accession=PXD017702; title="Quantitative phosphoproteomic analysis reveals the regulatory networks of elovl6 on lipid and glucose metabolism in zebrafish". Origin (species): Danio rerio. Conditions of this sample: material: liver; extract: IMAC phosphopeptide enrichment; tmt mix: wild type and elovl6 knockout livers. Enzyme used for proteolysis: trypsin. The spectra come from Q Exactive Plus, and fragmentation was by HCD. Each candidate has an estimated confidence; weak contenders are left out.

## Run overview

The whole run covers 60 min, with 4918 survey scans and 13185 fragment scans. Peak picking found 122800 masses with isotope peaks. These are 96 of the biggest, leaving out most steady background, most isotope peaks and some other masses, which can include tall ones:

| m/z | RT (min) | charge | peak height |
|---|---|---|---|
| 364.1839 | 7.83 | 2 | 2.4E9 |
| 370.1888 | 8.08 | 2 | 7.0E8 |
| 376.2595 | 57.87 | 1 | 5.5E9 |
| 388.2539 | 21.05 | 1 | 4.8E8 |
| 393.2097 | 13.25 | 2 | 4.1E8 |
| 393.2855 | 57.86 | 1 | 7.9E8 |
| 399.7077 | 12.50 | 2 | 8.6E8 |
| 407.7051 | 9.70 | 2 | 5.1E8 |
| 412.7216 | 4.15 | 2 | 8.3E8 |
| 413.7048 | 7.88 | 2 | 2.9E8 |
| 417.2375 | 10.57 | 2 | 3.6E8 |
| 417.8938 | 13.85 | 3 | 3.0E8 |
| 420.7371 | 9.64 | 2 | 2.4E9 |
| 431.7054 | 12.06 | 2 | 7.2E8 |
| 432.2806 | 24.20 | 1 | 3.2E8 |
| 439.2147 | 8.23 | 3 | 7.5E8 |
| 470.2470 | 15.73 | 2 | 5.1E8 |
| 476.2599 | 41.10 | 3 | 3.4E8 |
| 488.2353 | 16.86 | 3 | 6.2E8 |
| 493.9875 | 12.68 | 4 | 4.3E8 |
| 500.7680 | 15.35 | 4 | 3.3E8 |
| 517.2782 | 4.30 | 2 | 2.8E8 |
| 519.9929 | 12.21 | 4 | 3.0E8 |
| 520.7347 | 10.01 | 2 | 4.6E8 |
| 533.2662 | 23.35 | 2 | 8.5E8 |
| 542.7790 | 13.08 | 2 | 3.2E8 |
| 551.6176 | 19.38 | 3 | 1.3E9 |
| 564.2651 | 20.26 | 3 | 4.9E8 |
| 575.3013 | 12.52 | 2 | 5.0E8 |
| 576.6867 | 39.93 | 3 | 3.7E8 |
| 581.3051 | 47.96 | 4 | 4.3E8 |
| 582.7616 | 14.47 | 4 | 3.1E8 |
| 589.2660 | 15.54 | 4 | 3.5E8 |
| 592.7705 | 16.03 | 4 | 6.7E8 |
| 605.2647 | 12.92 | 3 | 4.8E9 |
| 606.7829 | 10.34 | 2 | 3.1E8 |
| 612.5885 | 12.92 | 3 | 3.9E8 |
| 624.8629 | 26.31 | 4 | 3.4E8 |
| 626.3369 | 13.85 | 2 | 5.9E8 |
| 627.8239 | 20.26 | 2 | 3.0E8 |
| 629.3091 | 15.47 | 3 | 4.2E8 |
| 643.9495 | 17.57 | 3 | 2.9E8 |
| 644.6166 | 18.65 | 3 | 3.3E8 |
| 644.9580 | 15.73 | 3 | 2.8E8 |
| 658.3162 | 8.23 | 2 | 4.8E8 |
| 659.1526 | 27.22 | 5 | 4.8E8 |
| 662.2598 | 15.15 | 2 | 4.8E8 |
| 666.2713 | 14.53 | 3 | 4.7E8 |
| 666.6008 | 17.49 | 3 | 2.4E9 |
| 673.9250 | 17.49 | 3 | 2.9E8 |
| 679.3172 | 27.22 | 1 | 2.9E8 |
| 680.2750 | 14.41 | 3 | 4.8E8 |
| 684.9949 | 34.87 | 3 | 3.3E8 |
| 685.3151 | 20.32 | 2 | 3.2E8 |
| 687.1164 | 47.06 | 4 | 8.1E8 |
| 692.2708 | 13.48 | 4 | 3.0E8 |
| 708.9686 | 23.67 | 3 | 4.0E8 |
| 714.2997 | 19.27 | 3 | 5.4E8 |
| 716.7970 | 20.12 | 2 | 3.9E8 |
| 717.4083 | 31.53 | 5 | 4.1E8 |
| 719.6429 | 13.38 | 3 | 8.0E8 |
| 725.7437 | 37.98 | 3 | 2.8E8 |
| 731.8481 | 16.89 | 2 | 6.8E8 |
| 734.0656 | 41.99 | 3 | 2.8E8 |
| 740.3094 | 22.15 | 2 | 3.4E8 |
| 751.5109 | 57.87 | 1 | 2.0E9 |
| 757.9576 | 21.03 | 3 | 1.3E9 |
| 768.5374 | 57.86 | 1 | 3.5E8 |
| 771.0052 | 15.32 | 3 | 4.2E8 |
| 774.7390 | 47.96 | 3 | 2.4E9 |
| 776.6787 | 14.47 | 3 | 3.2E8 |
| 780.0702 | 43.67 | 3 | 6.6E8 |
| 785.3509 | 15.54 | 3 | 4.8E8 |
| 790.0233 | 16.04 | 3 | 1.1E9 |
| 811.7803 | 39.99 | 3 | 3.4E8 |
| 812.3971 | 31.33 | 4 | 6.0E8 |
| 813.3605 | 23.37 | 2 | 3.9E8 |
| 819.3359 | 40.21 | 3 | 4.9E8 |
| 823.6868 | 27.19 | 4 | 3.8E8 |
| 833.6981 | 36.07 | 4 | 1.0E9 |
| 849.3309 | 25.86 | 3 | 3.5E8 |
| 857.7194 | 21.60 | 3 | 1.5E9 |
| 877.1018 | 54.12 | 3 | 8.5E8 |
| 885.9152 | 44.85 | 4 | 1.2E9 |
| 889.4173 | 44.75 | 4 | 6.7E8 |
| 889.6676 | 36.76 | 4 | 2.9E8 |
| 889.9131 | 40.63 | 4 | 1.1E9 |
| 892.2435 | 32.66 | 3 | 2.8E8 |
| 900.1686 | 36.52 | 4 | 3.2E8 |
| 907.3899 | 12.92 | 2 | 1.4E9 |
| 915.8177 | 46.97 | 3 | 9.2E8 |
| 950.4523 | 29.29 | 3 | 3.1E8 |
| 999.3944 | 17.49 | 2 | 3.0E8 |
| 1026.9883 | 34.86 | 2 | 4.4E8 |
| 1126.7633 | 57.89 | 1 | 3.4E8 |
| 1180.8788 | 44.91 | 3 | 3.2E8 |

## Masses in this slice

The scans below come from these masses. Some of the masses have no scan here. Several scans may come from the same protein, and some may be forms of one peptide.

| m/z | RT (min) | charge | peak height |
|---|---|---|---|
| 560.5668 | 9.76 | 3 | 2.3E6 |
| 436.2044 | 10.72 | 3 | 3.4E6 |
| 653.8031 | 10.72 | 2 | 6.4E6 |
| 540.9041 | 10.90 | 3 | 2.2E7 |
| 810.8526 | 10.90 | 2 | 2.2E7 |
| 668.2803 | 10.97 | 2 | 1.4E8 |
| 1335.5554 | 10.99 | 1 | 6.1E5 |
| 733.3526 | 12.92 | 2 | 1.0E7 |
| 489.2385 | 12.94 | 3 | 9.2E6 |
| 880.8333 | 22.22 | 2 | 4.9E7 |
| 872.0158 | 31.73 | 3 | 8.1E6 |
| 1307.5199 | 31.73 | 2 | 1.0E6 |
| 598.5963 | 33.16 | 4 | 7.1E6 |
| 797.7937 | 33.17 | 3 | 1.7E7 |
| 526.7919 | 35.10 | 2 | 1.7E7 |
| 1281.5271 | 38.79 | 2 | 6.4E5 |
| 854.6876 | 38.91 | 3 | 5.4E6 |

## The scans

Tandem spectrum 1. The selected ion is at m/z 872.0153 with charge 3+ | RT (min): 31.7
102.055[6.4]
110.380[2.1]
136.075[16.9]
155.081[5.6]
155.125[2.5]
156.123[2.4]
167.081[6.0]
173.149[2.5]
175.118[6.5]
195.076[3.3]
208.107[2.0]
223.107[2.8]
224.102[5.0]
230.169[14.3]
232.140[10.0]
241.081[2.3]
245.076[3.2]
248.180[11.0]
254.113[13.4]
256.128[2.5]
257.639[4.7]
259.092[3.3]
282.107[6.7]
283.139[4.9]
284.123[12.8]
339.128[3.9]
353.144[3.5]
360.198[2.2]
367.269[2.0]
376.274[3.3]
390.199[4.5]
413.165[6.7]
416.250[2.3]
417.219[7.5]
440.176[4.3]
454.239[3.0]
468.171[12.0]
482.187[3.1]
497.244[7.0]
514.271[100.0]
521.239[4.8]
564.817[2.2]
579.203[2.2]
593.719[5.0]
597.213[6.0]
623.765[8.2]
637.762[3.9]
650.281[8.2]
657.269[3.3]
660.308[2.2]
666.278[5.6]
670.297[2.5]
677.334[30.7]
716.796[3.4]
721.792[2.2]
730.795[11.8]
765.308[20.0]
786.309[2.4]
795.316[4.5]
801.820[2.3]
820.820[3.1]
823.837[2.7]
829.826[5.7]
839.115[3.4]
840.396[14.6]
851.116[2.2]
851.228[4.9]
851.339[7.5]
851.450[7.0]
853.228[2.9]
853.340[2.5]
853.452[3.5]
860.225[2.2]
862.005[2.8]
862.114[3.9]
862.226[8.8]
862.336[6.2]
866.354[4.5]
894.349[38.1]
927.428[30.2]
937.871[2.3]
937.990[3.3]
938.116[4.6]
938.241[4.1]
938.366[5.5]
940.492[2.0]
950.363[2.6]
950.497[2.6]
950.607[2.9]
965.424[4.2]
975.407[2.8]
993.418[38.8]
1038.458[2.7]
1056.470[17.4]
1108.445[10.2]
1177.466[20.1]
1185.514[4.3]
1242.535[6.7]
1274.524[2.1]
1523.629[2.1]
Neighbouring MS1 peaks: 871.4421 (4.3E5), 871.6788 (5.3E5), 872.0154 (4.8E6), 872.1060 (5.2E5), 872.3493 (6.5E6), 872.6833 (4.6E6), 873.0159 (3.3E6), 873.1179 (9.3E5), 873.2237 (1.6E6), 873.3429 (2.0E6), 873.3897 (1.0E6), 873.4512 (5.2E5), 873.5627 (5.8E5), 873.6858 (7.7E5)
Peak identities: 175.118 y1 +R, 232.140 y2 +G, 360.198 y3 +Q, 417.219 y4 +G, 514.271 y5 +P, 257.639 y5(2+), 677.334 y6 +Y, 840.396 y7 +Y, 927.428 y8 +S, 1056.470 y9 +E, 1185.514 y10 +E, 1242.535 y11 +G, 670.297 y12(2+) +P, 390.199 b1 +(tmt)-C(cam), 521.239 b2 +M, 650.281 b3 +E, 765.308 b4 +D, 894.349 b5 +E, 993.418 b6 +V, 1108.445 b7 +D, 497.244 y5-NH3, 660.308 y6-NH3, 1038.458 y9-H2O, 1523.629 y14-H3PO4, 975.407 b6-H2O, 1177.466 b8-H3PO4, 1274.524 b9-H3PO4, 866.354 a5, 965.424 a6, 155.081 internal PG, 241.081 internal EE-H2O, 245.076 internal ED, 259.092 internal EE, 283.139 internal PGQ, 284.123 internal PGE, 413.165 internal PGEE, 102.055 immonium E, 136.075 immonium Y, 230.169 cleaved tag
Putative peptide: (tmt)-C(cam)MEDEVDS(ph)PGEESYYPGQGR [0.99]
From: Nuclear factor 1 (nfia, A0A8M3AMZ3)

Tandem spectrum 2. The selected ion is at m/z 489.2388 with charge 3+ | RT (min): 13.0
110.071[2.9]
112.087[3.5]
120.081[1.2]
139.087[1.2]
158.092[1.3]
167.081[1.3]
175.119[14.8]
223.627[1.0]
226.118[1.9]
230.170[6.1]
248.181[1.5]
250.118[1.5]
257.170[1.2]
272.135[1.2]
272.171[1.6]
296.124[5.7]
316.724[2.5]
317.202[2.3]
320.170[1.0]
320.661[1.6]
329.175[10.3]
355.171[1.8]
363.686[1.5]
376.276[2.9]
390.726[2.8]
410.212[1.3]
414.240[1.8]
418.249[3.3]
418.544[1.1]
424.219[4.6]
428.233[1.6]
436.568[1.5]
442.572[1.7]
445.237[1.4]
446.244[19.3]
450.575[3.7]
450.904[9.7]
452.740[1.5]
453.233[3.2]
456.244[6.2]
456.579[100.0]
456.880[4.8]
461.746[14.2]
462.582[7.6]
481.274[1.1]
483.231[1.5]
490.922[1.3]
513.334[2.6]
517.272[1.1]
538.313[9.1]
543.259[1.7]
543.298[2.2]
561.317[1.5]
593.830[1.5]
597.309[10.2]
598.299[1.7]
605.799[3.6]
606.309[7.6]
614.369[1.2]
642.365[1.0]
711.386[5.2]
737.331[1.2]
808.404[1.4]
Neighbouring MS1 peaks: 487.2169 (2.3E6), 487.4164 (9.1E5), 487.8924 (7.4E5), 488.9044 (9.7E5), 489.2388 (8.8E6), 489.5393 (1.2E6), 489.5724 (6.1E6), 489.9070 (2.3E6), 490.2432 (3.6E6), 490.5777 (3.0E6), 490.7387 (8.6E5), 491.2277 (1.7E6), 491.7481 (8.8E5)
Peak identities: 175.119 y1 +R, 223.627 y3(2+) +RD, 329.175 y5(2+) +PN, 317.202 b1 +(tmt)-S, 446.244 b2 +E, 543.298 b3 +P, 642.365 b4 +V, 158.092 y1-NH3, 272.135 y2-H2O, 543.259 y4-NH3, 320.170 y5-H2O(2+), 320.661 y5-NH3(2+), 363.686 y6-H3PO4(2+), 461.746 y8-H3PO4(2+), 428.233 b2-H2O, 711.386 b5-H3PO4, 597.309 b9-H3PO4(2+), 418.249 a2, 614.369 a4, 456.579 parent-H3PO4(3+), 483.231 parent-H2O(3+), 112.087 immonium R-NH3, 230.170 cleaved tag
Putative peptide: (tmt)-SEPVS(ph)PNRDR [0.99]
From: Myocyte enhancer factor 2D MEF2D (mef2d, Q98870)

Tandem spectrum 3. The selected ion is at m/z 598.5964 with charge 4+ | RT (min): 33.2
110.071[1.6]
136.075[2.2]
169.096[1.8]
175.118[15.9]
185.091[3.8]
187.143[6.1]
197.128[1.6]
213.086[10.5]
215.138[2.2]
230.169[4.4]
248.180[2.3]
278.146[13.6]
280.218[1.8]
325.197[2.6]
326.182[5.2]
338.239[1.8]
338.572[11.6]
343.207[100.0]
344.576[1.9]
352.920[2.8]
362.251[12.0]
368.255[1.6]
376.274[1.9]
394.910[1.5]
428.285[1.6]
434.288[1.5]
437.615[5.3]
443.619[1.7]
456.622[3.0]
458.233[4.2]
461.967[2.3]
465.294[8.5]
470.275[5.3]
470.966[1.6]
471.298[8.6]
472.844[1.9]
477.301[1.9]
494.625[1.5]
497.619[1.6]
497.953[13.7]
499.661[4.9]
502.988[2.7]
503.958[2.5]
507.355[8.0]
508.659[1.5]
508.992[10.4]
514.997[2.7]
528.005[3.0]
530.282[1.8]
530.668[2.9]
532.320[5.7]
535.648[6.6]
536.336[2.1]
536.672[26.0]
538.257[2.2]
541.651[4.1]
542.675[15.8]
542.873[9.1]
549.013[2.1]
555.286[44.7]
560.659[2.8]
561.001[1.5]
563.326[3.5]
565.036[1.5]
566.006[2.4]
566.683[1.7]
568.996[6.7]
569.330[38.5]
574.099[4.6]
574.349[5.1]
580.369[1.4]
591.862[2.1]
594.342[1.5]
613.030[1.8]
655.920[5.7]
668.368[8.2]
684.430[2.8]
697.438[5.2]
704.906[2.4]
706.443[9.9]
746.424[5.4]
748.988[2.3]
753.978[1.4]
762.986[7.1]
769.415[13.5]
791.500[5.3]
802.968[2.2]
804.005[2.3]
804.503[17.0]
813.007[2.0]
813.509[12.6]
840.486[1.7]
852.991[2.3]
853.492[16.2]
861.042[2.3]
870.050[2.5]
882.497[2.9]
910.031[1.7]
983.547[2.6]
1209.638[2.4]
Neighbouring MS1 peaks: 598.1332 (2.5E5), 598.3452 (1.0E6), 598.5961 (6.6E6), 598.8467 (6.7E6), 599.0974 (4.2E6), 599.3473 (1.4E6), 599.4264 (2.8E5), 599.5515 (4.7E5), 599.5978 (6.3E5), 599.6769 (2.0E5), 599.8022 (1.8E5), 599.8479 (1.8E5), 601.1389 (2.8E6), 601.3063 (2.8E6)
Peak identities: 175.118 y1 +R, 343.207 y3 +PA, 458.233 y4 +D, 555.286 y5 +P, 278.146 y5(2+), 668.368 y6 +L, 769.415 y7 +T, 882.497 y8 +L, 983.547 y9 +T, 1209.638 y11 +PE, 472.844 b2(2+) +(tmt)-K(tmt)K(tmt), 591.862 b4(2+) +S(ph)A, 394.910 b4(3+), 704.906 b6(2+) +PE, 470.275 b6(3+), 503.958 b7(3+) +T, 541.651 b8(3+) +L, 613.030 b10(3+) +TL, 325.197 y3-H2O, 326.182 y3-NH3, 538.257 y5-NH3, 507.355 b3-H3PO4(2+), 542.873 b4-H3PO4(2+), 655.920 b6-H3PO4(2+), 706.443 b7-H3PO4(2+), 746.424 b7-H2O(2+), 762.986 b8-H3PO4(2+), 802.968 b8-H2O(2+), 813.509 b9-H3PO4(2+), 853.492 b9-H2O(2+), 870.050 b10-H3PO4(2+), 910.031 b10-H2O(2+), 574.099 parent-H3PO4(4+), 594.342 parent-NH3(4+), 169.096 internal AP, 185.091 internal PD-CO, 187.143 internal TL-CO, 197.128 internal TL-H2O, 213.086 internal PD, 215.138 internal TL, 230.169 cleaved tag, 574.349 parent-H3PO4(4+) iso1
Putative peptide: (tmt)-K(tmt)K(tmt)S(ph)APETLTLPDPAR [0.99]
From: Cytoplasmic phosphatidylinositol transfer protein 1 (pitpnc1a, A0AC58J4H9)

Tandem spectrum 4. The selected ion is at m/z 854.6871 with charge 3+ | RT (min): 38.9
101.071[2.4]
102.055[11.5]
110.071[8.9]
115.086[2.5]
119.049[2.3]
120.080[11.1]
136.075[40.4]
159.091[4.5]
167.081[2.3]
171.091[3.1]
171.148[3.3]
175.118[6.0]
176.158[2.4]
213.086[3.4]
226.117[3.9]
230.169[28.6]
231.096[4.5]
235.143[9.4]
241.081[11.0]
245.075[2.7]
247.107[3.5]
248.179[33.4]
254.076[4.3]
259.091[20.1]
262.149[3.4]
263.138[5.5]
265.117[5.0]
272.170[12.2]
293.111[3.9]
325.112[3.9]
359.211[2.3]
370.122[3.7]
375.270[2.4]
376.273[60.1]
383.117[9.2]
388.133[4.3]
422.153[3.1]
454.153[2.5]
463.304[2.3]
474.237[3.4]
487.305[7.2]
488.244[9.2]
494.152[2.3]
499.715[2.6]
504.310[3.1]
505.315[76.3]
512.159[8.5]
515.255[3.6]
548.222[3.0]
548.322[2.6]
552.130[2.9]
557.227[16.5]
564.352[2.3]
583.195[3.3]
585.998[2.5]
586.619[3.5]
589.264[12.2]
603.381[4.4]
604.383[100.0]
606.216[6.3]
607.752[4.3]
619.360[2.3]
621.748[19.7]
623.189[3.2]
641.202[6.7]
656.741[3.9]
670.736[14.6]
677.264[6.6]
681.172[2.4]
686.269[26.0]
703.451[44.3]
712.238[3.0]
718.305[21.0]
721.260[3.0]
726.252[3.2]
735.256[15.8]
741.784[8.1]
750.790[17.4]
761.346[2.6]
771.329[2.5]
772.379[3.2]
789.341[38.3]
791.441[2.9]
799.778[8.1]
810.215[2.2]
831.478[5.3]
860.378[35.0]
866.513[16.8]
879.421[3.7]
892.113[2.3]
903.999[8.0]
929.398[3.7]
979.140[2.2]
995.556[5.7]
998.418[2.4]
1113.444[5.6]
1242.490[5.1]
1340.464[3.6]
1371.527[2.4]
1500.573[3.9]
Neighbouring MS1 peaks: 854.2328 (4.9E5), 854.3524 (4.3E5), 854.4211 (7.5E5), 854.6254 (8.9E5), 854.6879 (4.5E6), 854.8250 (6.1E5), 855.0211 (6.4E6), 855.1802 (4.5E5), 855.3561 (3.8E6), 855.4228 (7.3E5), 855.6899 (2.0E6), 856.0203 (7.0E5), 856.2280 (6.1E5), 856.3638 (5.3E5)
Peak identities: 376.273 y1 +K(tmt), 505.315 y2 +E, 604.383 y3 +V, 703.451 y4 +V, 866.513 y5 +Y, 995.556 y6 +E, 359.211 b1 +(tmt)-E, 474.237 b2 +D, 589.264 b3 +D, 718.305 b4 +E, 789.341 b5 +A, 860.378 b6 +A, 487.305 y2-H2O, 771.329 b5-H2O, 929.398 b7-H3PO4, 1340.464 b10-H3PO4, 761.346 a5, 231.096 internal EE-CO, 235.143 internal YV-CO, 241.081 internal EE-H2O, 245.075 internal DE, 259.091 internal EE, 263.138 internal YV, 265.117 internal EY-CO, 293.111 internal EY, 370.122 internal EEE-H2O, 388.133 internal EEE, 422.153 internal EEY, 102.055 immonium E, 136.075 immonium Y, 230.169 cleaved tag
Putative peptide: (tmt)-EDDEAAS(ph)S(ph)DEEEYVVEK(tmt) [0.99]
From: Chromobox protein homolog 5 isoform X1 (cbx5, A0AC58IK64)

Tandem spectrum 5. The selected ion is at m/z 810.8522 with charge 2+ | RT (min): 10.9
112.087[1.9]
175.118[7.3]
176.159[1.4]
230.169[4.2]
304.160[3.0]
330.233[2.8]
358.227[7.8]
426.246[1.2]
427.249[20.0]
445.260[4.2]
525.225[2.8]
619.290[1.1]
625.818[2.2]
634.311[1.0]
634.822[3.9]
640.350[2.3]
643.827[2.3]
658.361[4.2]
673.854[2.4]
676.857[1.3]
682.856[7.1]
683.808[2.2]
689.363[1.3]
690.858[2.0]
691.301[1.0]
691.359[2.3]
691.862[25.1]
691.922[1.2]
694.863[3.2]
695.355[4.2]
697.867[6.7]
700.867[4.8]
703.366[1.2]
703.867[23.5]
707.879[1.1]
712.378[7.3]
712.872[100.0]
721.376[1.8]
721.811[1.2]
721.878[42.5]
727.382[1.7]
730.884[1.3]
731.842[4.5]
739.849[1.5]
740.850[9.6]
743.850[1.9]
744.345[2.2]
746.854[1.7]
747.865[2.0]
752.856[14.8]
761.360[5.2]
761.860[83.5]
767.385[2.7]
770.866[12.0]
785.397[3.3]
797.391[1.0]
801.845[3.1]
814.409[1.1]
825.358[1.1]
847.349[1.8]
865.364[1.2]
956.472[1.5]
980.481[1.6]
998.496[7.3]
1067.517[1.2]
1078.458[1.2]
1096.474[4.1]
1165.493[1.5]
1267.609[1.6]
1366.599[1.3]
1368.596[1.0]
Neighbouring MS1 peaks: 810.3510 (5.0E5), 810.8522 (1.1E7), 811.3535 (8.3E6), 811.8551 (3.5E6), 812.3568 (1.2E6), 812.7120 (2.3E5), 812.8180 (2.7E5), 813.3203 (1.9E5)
Peak identities: 175.118 y1 +R, 304.160 y2 +E, 658.361 y5 +PTR, 825.358 y6 +S(ph), 1096.474 y9 +PSS, 358.227 b1 +(tmt)-Q, 525.225 b2 +S(ph), 640.350 y5-H2O, 727.382 y6-H3PO4, 814.409 y7-H3PO4, 998.496 y9-H3PO4, 1078.458 y9-H2O, 1165.493 y10-H3PO4, 427.249 b2-H3PO4, 691.301 b4-H2O, 865.364 b6-H3PO4, 330.233 a1, 761.860 parent-H3PO4(2+), 801.845 parent-H2O(2+), 112.087 immonium R-NH3, 230.169 cleaved tag
Putative peptide: (tmt)-QS(ph)PSSS(ph)PTRER [0.80] or (tmt)-QS(ph)PSSSPT(ph)RER [0.20]
From: choline-phosphate cytidylyltransferase (pcyt1aa, A0A8M9Q8R8)

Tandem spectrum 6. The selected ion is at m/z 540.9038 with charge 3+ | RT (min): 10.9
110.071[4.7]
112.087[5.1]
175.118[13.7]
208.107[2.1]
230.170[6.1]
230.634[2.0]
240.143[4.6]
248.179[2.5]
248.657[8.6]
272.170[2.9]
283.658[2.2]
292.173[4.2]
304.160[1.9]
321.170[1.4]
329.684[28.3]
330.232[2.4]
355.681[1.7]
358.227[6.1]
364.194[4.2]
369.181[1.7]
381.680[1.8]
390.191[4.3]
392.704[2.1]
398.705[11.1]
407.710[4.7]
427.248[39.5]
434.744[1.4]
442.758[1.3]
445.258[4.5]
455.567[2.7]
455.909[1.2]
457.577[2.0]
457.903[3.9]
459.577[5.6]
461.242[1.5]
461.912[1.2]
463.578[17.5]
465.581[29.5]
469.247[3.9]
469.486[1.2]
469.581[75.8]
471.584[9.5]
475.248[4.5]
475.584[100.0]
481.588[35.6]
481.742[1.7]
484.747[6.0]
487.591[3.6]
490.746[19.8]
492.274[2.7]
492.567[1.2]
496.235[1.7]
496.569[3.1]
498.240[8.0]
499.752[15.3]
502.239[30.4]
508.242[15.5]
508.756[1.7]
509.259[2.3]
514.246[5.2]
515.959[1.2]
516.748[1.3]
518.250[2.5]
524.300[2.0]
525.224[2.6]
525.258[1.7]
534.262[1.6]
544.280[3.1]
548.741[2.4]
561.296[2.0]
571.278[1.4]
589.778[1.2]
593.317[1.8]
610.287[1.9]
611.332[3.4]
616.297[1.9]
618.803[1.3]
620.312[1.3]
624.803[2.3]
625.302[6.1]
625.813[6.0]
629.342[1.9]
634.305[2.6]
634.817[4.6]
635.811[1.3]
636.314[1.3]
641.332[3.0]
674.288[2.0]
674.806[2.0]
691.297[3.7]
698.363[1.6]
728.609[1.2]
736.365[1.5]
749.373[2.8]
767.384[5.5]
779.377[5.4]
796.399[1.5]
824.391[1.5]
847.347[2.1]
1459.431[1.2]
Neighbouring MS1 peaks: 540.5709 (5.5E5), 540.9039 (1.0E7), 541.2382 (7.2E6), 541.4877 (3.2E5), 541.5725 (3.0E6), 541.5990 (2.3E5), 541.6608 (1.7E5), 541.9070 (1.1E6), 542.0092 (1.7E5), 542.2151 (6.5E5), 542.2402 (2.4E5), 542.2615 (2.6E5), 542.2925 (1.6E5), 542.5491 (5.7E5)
Peak identities: 175.118 y1 +R, 304.160 y2 +E, 230.634 y3(2+) +R, 329.684 y5(2+) +PT, 548.741 y9(2+), 358.227 b1 +(tmt)-Q, 525.224 b2 +S(ph), 544.280 y4-NH3, 641.332 y5-NH3, 321.170 y5-NH3(2+), 364.194 y6-H3PO4(2+), 407.710 y7-H3PO4(2+), 499.752 y9-H3PO4(2+), 427.248 b2-H3PO4, 524.300 b3-H3PO4, 611.332 b4-H3PO4, 691.297 b4-H2O, 698.363 b5-H3PO4, 610.287 b9-H3PO4(2+), 674.806 b10-H3PO4(2+), 330.232 a1, 508.242 parent-H3PO4(3+), 112.087 immonium R-NH3, 230.170 cleaved tag
Putative peptide: (tmt)-QS(ph)PSSS(ph)PTRER [0.99]
From: choline-phosphate cytidylyltransferase (pcyt1aa, A0A8M9Q8R8)

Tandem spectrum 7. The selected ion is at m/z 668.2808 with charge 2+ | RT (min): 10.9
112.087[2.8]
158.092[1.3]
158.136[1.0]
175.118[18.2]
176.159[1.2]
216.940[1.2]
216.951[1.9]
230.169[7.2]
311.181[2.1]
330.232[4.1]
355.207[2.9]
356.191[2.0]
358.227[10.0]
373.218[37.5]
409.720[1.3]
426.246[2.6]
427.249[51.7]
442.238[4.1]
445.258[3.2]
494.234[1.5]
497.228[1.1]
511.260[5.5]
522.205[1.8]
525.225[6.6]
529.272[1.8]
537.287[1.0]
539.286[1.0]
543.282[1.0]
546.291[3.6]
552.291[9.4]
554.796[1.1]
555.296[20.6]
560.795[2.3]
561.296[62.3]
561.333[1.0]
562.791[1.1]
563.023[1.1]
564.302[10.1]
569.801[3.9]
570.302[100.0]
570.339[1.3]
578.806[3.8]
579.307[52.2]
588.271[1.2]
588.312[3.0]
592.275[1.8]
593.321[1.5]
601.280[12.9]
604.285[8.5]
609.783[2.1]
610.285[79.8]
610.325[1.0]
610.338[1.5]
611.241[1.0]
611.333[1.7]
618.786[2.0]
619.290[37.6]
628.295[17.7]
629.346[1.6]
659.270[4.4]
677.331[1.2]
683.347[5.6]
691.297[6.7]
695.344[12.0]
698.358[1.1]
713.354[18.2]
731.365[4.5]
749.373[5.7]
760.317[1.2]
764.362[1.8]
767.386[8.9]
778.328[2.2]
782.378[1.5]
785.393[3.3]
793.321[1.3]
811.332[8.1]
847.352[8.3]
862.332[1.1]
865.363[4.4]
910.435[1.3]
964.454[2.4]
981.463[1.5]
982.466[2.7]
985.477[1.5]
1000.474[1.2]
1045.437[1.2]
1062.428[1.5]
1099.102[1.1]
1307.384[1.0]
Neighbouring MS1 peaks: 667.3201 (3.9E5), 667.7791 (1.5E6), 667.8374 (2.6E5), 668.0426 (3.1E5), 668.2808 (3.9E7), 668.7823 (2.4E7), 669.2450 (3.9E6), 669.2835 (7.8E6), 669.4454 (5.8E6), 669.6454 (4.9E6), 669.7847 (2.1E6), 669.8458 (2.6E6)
Relative to scan 6, this peptide measures about 285.14 Da lighter. Recurring here: that scan's b1, b2 and y1.
Peak identities: 175.118 y1 +R, 373.218 y3 +PT, 811.332 y7, 358.227 b1 +(tmt)-Q, 525.225 b2 +S(ph), 158.092 y1-NH3, 355.207 y3-H2O, 356.191 y3-NH3, 442.238 y4-H3PO4, 522.205 y4-H2O, 529.272 y5-H3PO4, 713.354 y7-H3PO4, 793.321 y7-H2O, 427.249 b2-H3PO4, 611.333 b4-H3PO4, 691.297 b4-H2O, 698.358 b5-H3PO4, 778.328 b5-H2O, 865.363 b6-H3PO4, 330.232 a1, 497.228 a2, 619.290 parent-H3PO4(2+), 659.270 parent-H2O(2+), 112.087 immonium R-NH3, 230.169 cleaved tag
Putative peptide: (tmt)-QS(ph)PSSS(ph)PTR [0.99]
From: choline-phosphate cytidylyltransferase (pcyt1aa, A0A8M9Q8R8)

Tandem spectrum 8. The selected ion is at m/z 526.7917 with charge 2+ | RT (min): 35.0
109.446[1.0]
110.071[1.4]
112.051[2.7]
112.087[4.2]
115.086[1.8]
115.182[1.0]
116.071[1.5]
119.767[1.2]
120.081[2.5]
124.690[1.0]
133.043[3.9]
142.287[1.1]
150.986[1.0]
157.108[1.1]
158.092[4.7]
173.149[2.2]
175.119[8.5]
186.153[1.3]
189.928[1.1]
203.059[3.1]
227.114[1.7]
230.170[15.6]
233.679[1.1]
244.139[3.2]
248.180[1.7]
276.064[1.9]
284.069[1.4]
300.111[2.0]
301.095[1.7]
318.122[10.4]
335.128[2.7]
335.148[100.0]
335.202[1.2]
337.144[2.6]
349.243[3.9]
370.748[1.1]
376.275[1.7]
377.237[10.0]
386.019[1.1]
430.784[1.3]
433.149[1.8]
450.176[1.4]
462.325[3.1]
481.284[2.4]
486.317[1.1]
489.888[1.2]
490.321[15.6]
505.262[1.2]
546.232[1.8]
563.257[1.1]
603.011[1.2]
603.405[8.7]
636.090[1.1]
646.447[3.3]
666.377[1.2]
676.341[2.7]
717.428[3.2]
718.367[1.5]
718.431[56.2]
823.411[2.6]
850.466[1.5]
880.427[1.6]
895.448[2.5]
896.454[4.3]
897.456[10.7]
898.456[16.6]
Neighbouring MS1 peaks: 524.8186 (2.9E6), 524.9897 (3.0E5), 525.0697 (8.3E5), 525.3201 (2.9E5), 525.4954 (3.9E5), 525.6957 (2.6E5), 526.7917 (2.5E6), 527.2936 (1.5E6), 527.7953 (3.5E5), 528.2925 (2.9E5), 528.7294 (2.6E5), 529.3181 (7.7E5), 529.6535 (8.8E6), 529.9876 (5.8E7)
Peak identities: no assignments
Putative peptide: no reliable match

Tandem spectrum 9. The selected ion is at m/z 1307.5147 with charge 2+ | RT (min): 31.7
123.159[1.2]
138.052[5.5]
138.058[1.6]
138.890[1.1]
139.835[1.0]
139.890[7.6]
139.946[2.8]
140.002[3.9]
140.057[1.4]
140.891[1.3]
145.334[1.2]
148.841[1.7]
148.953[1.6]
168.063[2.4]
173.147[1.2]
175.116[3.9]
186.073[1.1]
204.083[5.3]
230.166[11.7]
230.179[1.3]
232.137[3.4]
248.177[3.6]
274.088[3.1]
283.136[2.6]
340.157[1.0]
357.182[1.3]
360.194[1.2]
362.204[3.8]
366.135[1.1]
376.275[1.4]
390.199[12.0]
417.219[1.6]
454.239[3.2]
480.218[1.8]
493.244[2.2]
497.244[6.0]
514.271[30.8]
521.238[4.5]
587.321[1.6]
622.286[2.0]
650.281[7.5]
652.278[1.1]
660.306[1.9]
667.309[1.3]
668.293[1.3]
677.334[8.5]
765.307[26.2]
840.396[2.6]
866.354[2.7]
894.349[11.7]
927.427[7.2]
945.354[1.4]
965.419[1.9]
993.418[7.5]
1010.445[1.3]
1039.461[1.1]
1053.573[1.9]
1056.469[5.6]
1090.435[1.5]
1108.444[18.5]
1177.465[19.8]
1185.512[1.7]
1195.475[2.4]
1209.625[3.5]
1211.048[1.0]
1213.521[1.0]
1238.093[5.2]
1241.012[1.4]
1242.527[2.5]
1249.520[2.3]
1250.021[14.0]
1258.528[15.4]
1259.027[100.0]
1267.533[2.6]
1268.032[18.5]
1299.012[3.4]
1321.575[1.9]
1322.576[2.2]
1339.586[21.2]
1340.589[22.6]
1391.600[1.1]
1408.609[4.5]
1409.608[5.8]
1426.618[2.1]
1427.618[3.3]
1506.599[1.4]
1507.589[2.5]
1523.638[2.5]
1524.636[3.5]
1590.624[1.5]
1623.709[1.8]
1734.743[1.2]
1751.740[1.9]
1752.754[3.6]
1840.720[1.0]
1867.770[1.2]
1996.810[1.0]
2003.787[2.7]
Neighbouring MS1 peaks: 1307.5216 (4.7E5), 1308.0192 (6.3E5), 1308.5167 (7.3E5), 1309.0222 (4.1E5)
Same neutral mass as scan 1, in a different charge state and at about the same time. Shared peaks include that scan's y4, y5, y6, y7, y8, y9, y10 and y11.
Peak identities: 175.116 y1 +R, 232.137 y2 +G, 360.194 y3 +Q, 417.219 y4 +G, 514.271 y5 +P, 677.334 y6 +Y, 840.396 y7 +Y, 927.427 y8 +S, 1056.469 y9 +E, 1185.512 y10 +E, 1242.527 y11 +G, 1339.586 y12 +P, 390.199 b1 +(tmt)-C(cam), 521.238 b2 +M, 650.281 b3 +E, 765.307 b4 +D, 894.349 b5 +E, 993.418 b6 +V, 1108.444 b7 +D, 497.244 y5-NH3, 660.306 y6-NH3, 1321.575 y12-H2O, 1408.609 y13-H3PO4, 1523.638 y14-H3PO4, 1751.740 y16-H3PO4, 1090.435 b7-H2O, 1177.465 b8-H3PO4, 362.204 a1, 493.244 a2, 622.286 a3, 866.354 a5, 965.419 a6, 1258.528 parent-H3PO4(2+), 340.157 internal PGQG, 1322.576 y12-H2O iso1, 1340.589 y12 iso1, 1409.608 y13-H3PO4 iso1, 1524.636 y14-H3PO4 iso1, 1752.754 y16-H3PO4 iso1
Putative peptide: (tmt)-C(cam)MEDEVDS(ph)PGEESYYPGQGR [0.99]
From: Nuclear factor 1 (nfia, A0A8M3AMZ3)

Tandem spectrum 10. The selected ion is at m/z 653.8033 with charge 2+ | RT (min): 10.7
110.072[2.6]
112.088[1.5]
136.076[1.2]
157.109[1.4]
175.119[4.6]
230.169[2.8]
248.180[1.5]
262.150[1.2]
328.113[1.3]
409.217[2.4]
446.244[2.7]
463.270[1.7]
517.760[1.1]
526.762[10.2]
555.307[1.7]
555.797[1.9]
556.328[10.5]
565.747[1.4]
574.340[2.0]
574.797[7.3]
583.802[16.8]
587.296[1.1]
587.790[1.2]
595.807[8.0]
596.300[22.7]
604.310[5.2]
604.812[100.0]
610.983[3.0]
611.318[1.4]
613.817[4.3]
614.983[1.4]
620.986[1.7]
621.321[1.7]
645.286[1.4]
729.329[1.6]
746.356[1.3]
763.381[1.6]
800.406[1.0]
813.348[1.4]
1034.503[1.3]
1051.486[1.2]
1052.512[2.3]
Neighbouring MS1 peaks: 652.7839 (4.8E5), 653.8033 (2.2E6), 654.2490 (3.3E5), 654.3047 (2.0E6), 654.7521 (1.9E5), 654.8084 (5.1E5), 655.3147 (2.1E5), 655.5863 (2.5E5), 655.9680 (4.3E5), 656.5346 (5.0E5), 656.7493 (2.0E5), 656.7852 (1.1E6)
Peak identities: 175.119 y1 +R, 409.217 y3 +YA, 446.244 b2 +(tmt)-SE, 157.109 y1-H2O, 763.381 y6-H3PO4, 800.406 b5-H3PO4, 1034.503 b7-H3PO4, 517.760 b7-H3PO4(2+), 604.812 parent-H3PO4(2+), 645.286 parent-NH3(2+), 112.088 immonium R-NH3, 136.076 immonium Y, 230.169 cleaved tag
Putative peptide: (tmt)-SES(ph)REYAR [0.85]
From: Solute carrier family 22 member 23 (slc22a23, A0A8M1PAI9)

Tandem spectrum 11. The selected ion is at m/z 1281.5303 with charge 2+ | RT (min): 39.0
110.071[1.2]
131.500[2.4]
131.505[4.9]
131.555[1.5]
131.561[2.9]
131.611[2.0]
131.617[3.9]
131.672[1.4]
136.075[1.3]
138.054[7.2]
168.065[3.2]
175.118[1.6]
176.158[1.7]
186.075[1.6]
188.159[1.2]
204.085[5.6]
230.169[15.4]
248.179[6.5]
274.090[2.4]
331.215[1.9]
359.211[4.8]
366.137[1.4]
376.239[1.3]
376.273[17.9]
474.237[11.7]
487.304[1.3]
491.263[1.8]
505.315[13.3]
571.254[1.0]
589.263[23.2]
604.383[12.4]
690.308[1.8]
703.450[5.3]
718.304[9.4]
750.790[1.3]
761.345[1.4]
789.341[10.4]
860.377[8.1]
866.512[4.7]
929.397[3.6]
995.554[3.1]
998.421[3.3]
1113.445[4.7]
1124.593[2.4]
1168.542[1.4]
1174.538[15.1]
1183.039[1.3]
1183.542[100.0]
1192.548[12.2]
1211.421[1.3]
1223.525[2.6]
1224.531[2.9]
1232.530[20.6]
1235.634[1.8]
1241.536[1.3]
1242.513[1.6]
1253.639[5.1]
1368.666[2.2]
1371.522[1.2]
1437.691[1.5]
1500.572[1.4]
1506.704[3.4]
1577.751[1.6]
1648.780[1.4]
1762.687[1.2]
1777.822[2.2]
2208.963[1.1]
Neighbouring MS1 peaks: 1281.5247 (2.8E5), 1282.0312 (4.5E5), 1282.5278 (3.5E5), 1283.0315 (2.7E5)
The same neutral mass as scan 4, at another charge and at about the same time. The peaks in common include that scan's b5, b6, y1, y2, y3, y4, y5 and y6.
Peak identities: 376.273 y1 +K(tmt), 505.315 y2 +E, 604.383 y3 +V, 703.450 y4 +V, 866.512 y5 +Y, 995.554 y6 +E, 1124.593 y7 +E, 1253.639 y8 +E, 1368.666 y9 +D, 359.211 b1 +(tmt)-E, 474.237 b2 +D, 589.263 b3 +D, 718.304 b4 +E, 789.341 b5 +A, 860.377 b6 +A, 487.304 y2-H2O, 1235.634 y8-H2O, 1437.691 y10-H3PO4, 571.254 b3-H2O, 929.397 b7-H3PO4, 1211.421 b9-H3PO4, 331.215 a1, 690.308 a4, 761.345 a5, 1232.530 parent-H3PO4(2+), 136.075 immonium Y, 230.169 cleaved tag
Putative peptide: (tmt)-EDDEAAS(ph)S(ph)DEEEYVVEK(tmt) [0.99]
From: Chromobox protein homolog 5 isoform X1 (cbx5, A0AC58IK64)

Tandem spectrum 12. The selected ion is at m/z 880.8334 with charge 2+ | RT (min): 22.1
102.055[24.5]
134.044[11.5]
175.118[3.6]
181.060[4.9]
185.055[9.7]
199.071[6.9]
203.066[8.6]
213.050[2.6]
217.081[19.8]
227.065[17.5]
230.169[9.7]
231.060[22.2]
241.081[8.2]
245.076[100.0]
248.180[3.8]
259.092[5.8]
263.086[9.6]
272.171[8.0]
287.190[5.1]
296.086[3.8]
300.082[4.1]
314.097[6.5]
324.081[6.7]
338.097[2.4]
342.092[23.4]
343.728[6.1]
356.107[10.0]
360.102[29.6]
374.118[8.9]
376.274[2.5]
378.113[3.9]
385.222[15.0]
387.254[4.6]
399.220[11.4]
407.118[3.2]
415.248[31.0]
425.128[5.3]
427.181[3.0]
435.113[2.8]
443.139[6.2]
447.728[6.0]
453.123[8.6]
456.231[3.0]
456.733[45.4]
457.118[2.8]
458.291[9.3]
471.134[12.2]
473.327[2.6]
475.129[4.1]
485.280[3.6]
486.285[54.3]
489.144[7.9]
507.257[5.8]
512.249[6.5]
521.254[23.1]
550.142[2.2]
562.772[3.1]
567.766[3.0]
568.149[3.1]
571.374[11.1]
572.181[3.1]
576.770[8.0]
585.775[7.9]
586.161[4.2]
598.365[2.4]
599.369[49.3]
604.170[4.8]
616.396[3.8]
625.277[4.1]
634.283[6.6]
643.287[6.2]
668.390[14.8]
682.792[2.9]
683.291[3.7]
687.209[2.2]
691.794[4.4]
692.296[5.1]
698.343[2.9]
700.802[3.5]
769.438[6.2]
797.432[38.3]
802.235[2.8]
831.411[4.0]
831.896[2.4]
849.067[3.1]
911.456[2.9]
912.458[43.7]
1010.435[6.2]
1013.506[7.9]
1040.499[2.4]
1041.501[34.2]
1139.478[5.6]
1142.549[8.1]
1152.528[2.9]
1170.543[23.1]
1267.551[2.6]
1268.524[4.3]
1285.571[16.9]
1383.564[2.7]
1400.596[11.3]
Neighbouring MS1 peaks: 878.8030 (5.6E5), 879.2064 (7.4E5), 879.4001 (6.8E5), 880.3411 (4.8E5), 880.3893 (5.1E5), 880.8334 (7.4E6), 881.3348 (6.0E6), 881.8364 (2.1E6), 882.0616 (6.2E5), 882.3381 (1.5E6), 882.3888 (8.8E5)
Peak identities: 134.044 y1 +D, 263.086 y2 +E, 378.113 y3 +D, 287.190 b1 +(tmt)-G, 415.248 b2 +Q, 486.285 b3 +A, 599.369 b4 +I, 1010.435 b7 +S(ph)ED, 1139.478 b8 +E, 1268.524 b9 +E, 245.076 y2-H2O, 360.102 y3-H2O, 475.129 y4-H2O, 604.170 y5-H2O, 668.390 b5-H3PO4, 797.432 b6-H3PO4, 912.458 b7-H3PO4, 1041.501 b8-H3PO4, 1170.543 b9-H3PO4, 1285.571 b10-H3PO4, 1400.596 b11-H3PO4, 387.254 a2, 458.291 a3, 571.374 a4, 203.066 internal DD-CO, 231.060 internal DD, 241.081 internal EE-H2O, 259.092 internal EE, 356.107 internal EDE-H2O, 374.118 internal EDE, 489.144 internal DEED, 102.055 immonium E, 230.169 cleaved tag
Putative peptide: (tmt)-GQAIS(ph)EDEEDDED [0.99]
From: choline-phosphate cytidylyltransferase (pcyt1aa, A0A8M9Q8R8)

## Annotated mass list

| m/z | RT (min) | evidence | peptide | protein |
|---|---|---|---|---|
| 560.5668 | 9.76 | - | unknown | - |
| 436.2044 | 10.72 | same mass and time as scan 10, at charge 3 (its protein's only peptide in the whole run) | (tmt)-SES(ph)REYAR | slc22a23 (rests on one peptide) |
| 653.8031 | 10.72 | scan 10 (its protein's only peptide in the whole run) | (tmt)-SES(ph)REYAR | slc22a23 (rests on one peptide) |
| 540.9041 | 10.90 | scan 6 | (tmt)-QS(ph)PSSS(ph)PTRER | pcyt1aa |
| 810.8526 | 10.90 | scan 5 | (tmt)-QS(ph)PSSS(ph)PTRER (site uncertain) | pcyt1aa |
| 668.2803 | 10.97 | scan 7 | (tmt)-QS(ph)PSSS(ph)PTR | pcyt1aa |
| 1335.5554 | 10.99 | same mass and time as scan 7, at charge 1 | (tmt)-QS(ph)PSSS(ph)PTR | pcyt1aa |
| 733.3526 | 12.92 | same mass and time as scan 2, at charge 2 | (tmt)-SEPVS(ph)PNRDR | mef2d |
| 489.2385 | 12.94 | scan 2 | (tmt)-SEPVS(ph)PNRDR | mef2d |
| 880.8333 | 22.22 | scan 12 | (tmt)-GQAIS(ph)EDEEDDED | pcyt1aa |
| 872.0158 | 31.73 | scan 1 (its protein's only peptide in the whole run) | (tmt)-C(cam)MEDEVDS(ph)PGEESYYPGQGR | nfia (rests on one peptide) |
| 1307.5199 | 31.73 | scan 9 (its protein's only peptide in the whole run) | (tmt)-C(cam)MEDEVDS(ph)PGEESYYPGQGR | nfia (rests on one peptide) |
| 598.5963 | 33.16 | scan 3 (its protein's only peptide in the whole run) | (tmt)-K(tmt)K(tmt)S(ph)APETLTLPDPAR | pitpnc1a (rests on one peptide) |
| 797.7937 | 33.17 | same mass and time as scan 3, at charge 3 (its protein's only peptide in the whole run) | (tmt)-K(tmt)K(tmt)S(ph)APETLTLPDPAR | pitpnc1a (rests on one peptide) |
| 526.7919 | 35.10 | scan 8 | unknown | - |
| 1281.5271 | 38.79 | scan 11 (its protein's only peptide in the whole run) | (tmt)-EDDEAAS(ph)S(ph)DEEEYVVEK(tmt) | cbx5 (rests on one peptide) |
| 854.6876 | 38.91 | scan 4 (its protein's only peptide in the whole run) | (tmt)-EDDEAAS(ph)S(ph)DEEEYVVEK(tmt) | cbx5 (rests on one peptide) |

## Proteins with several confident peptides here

- Scans 5, 6, 7 and 12: 3 peptides of choline-phosphate cytidylyltransferase (pcyt1aa, A0A8M9Q8R8). These scans cover residues 315-325 and 362-374 of its 374 residues.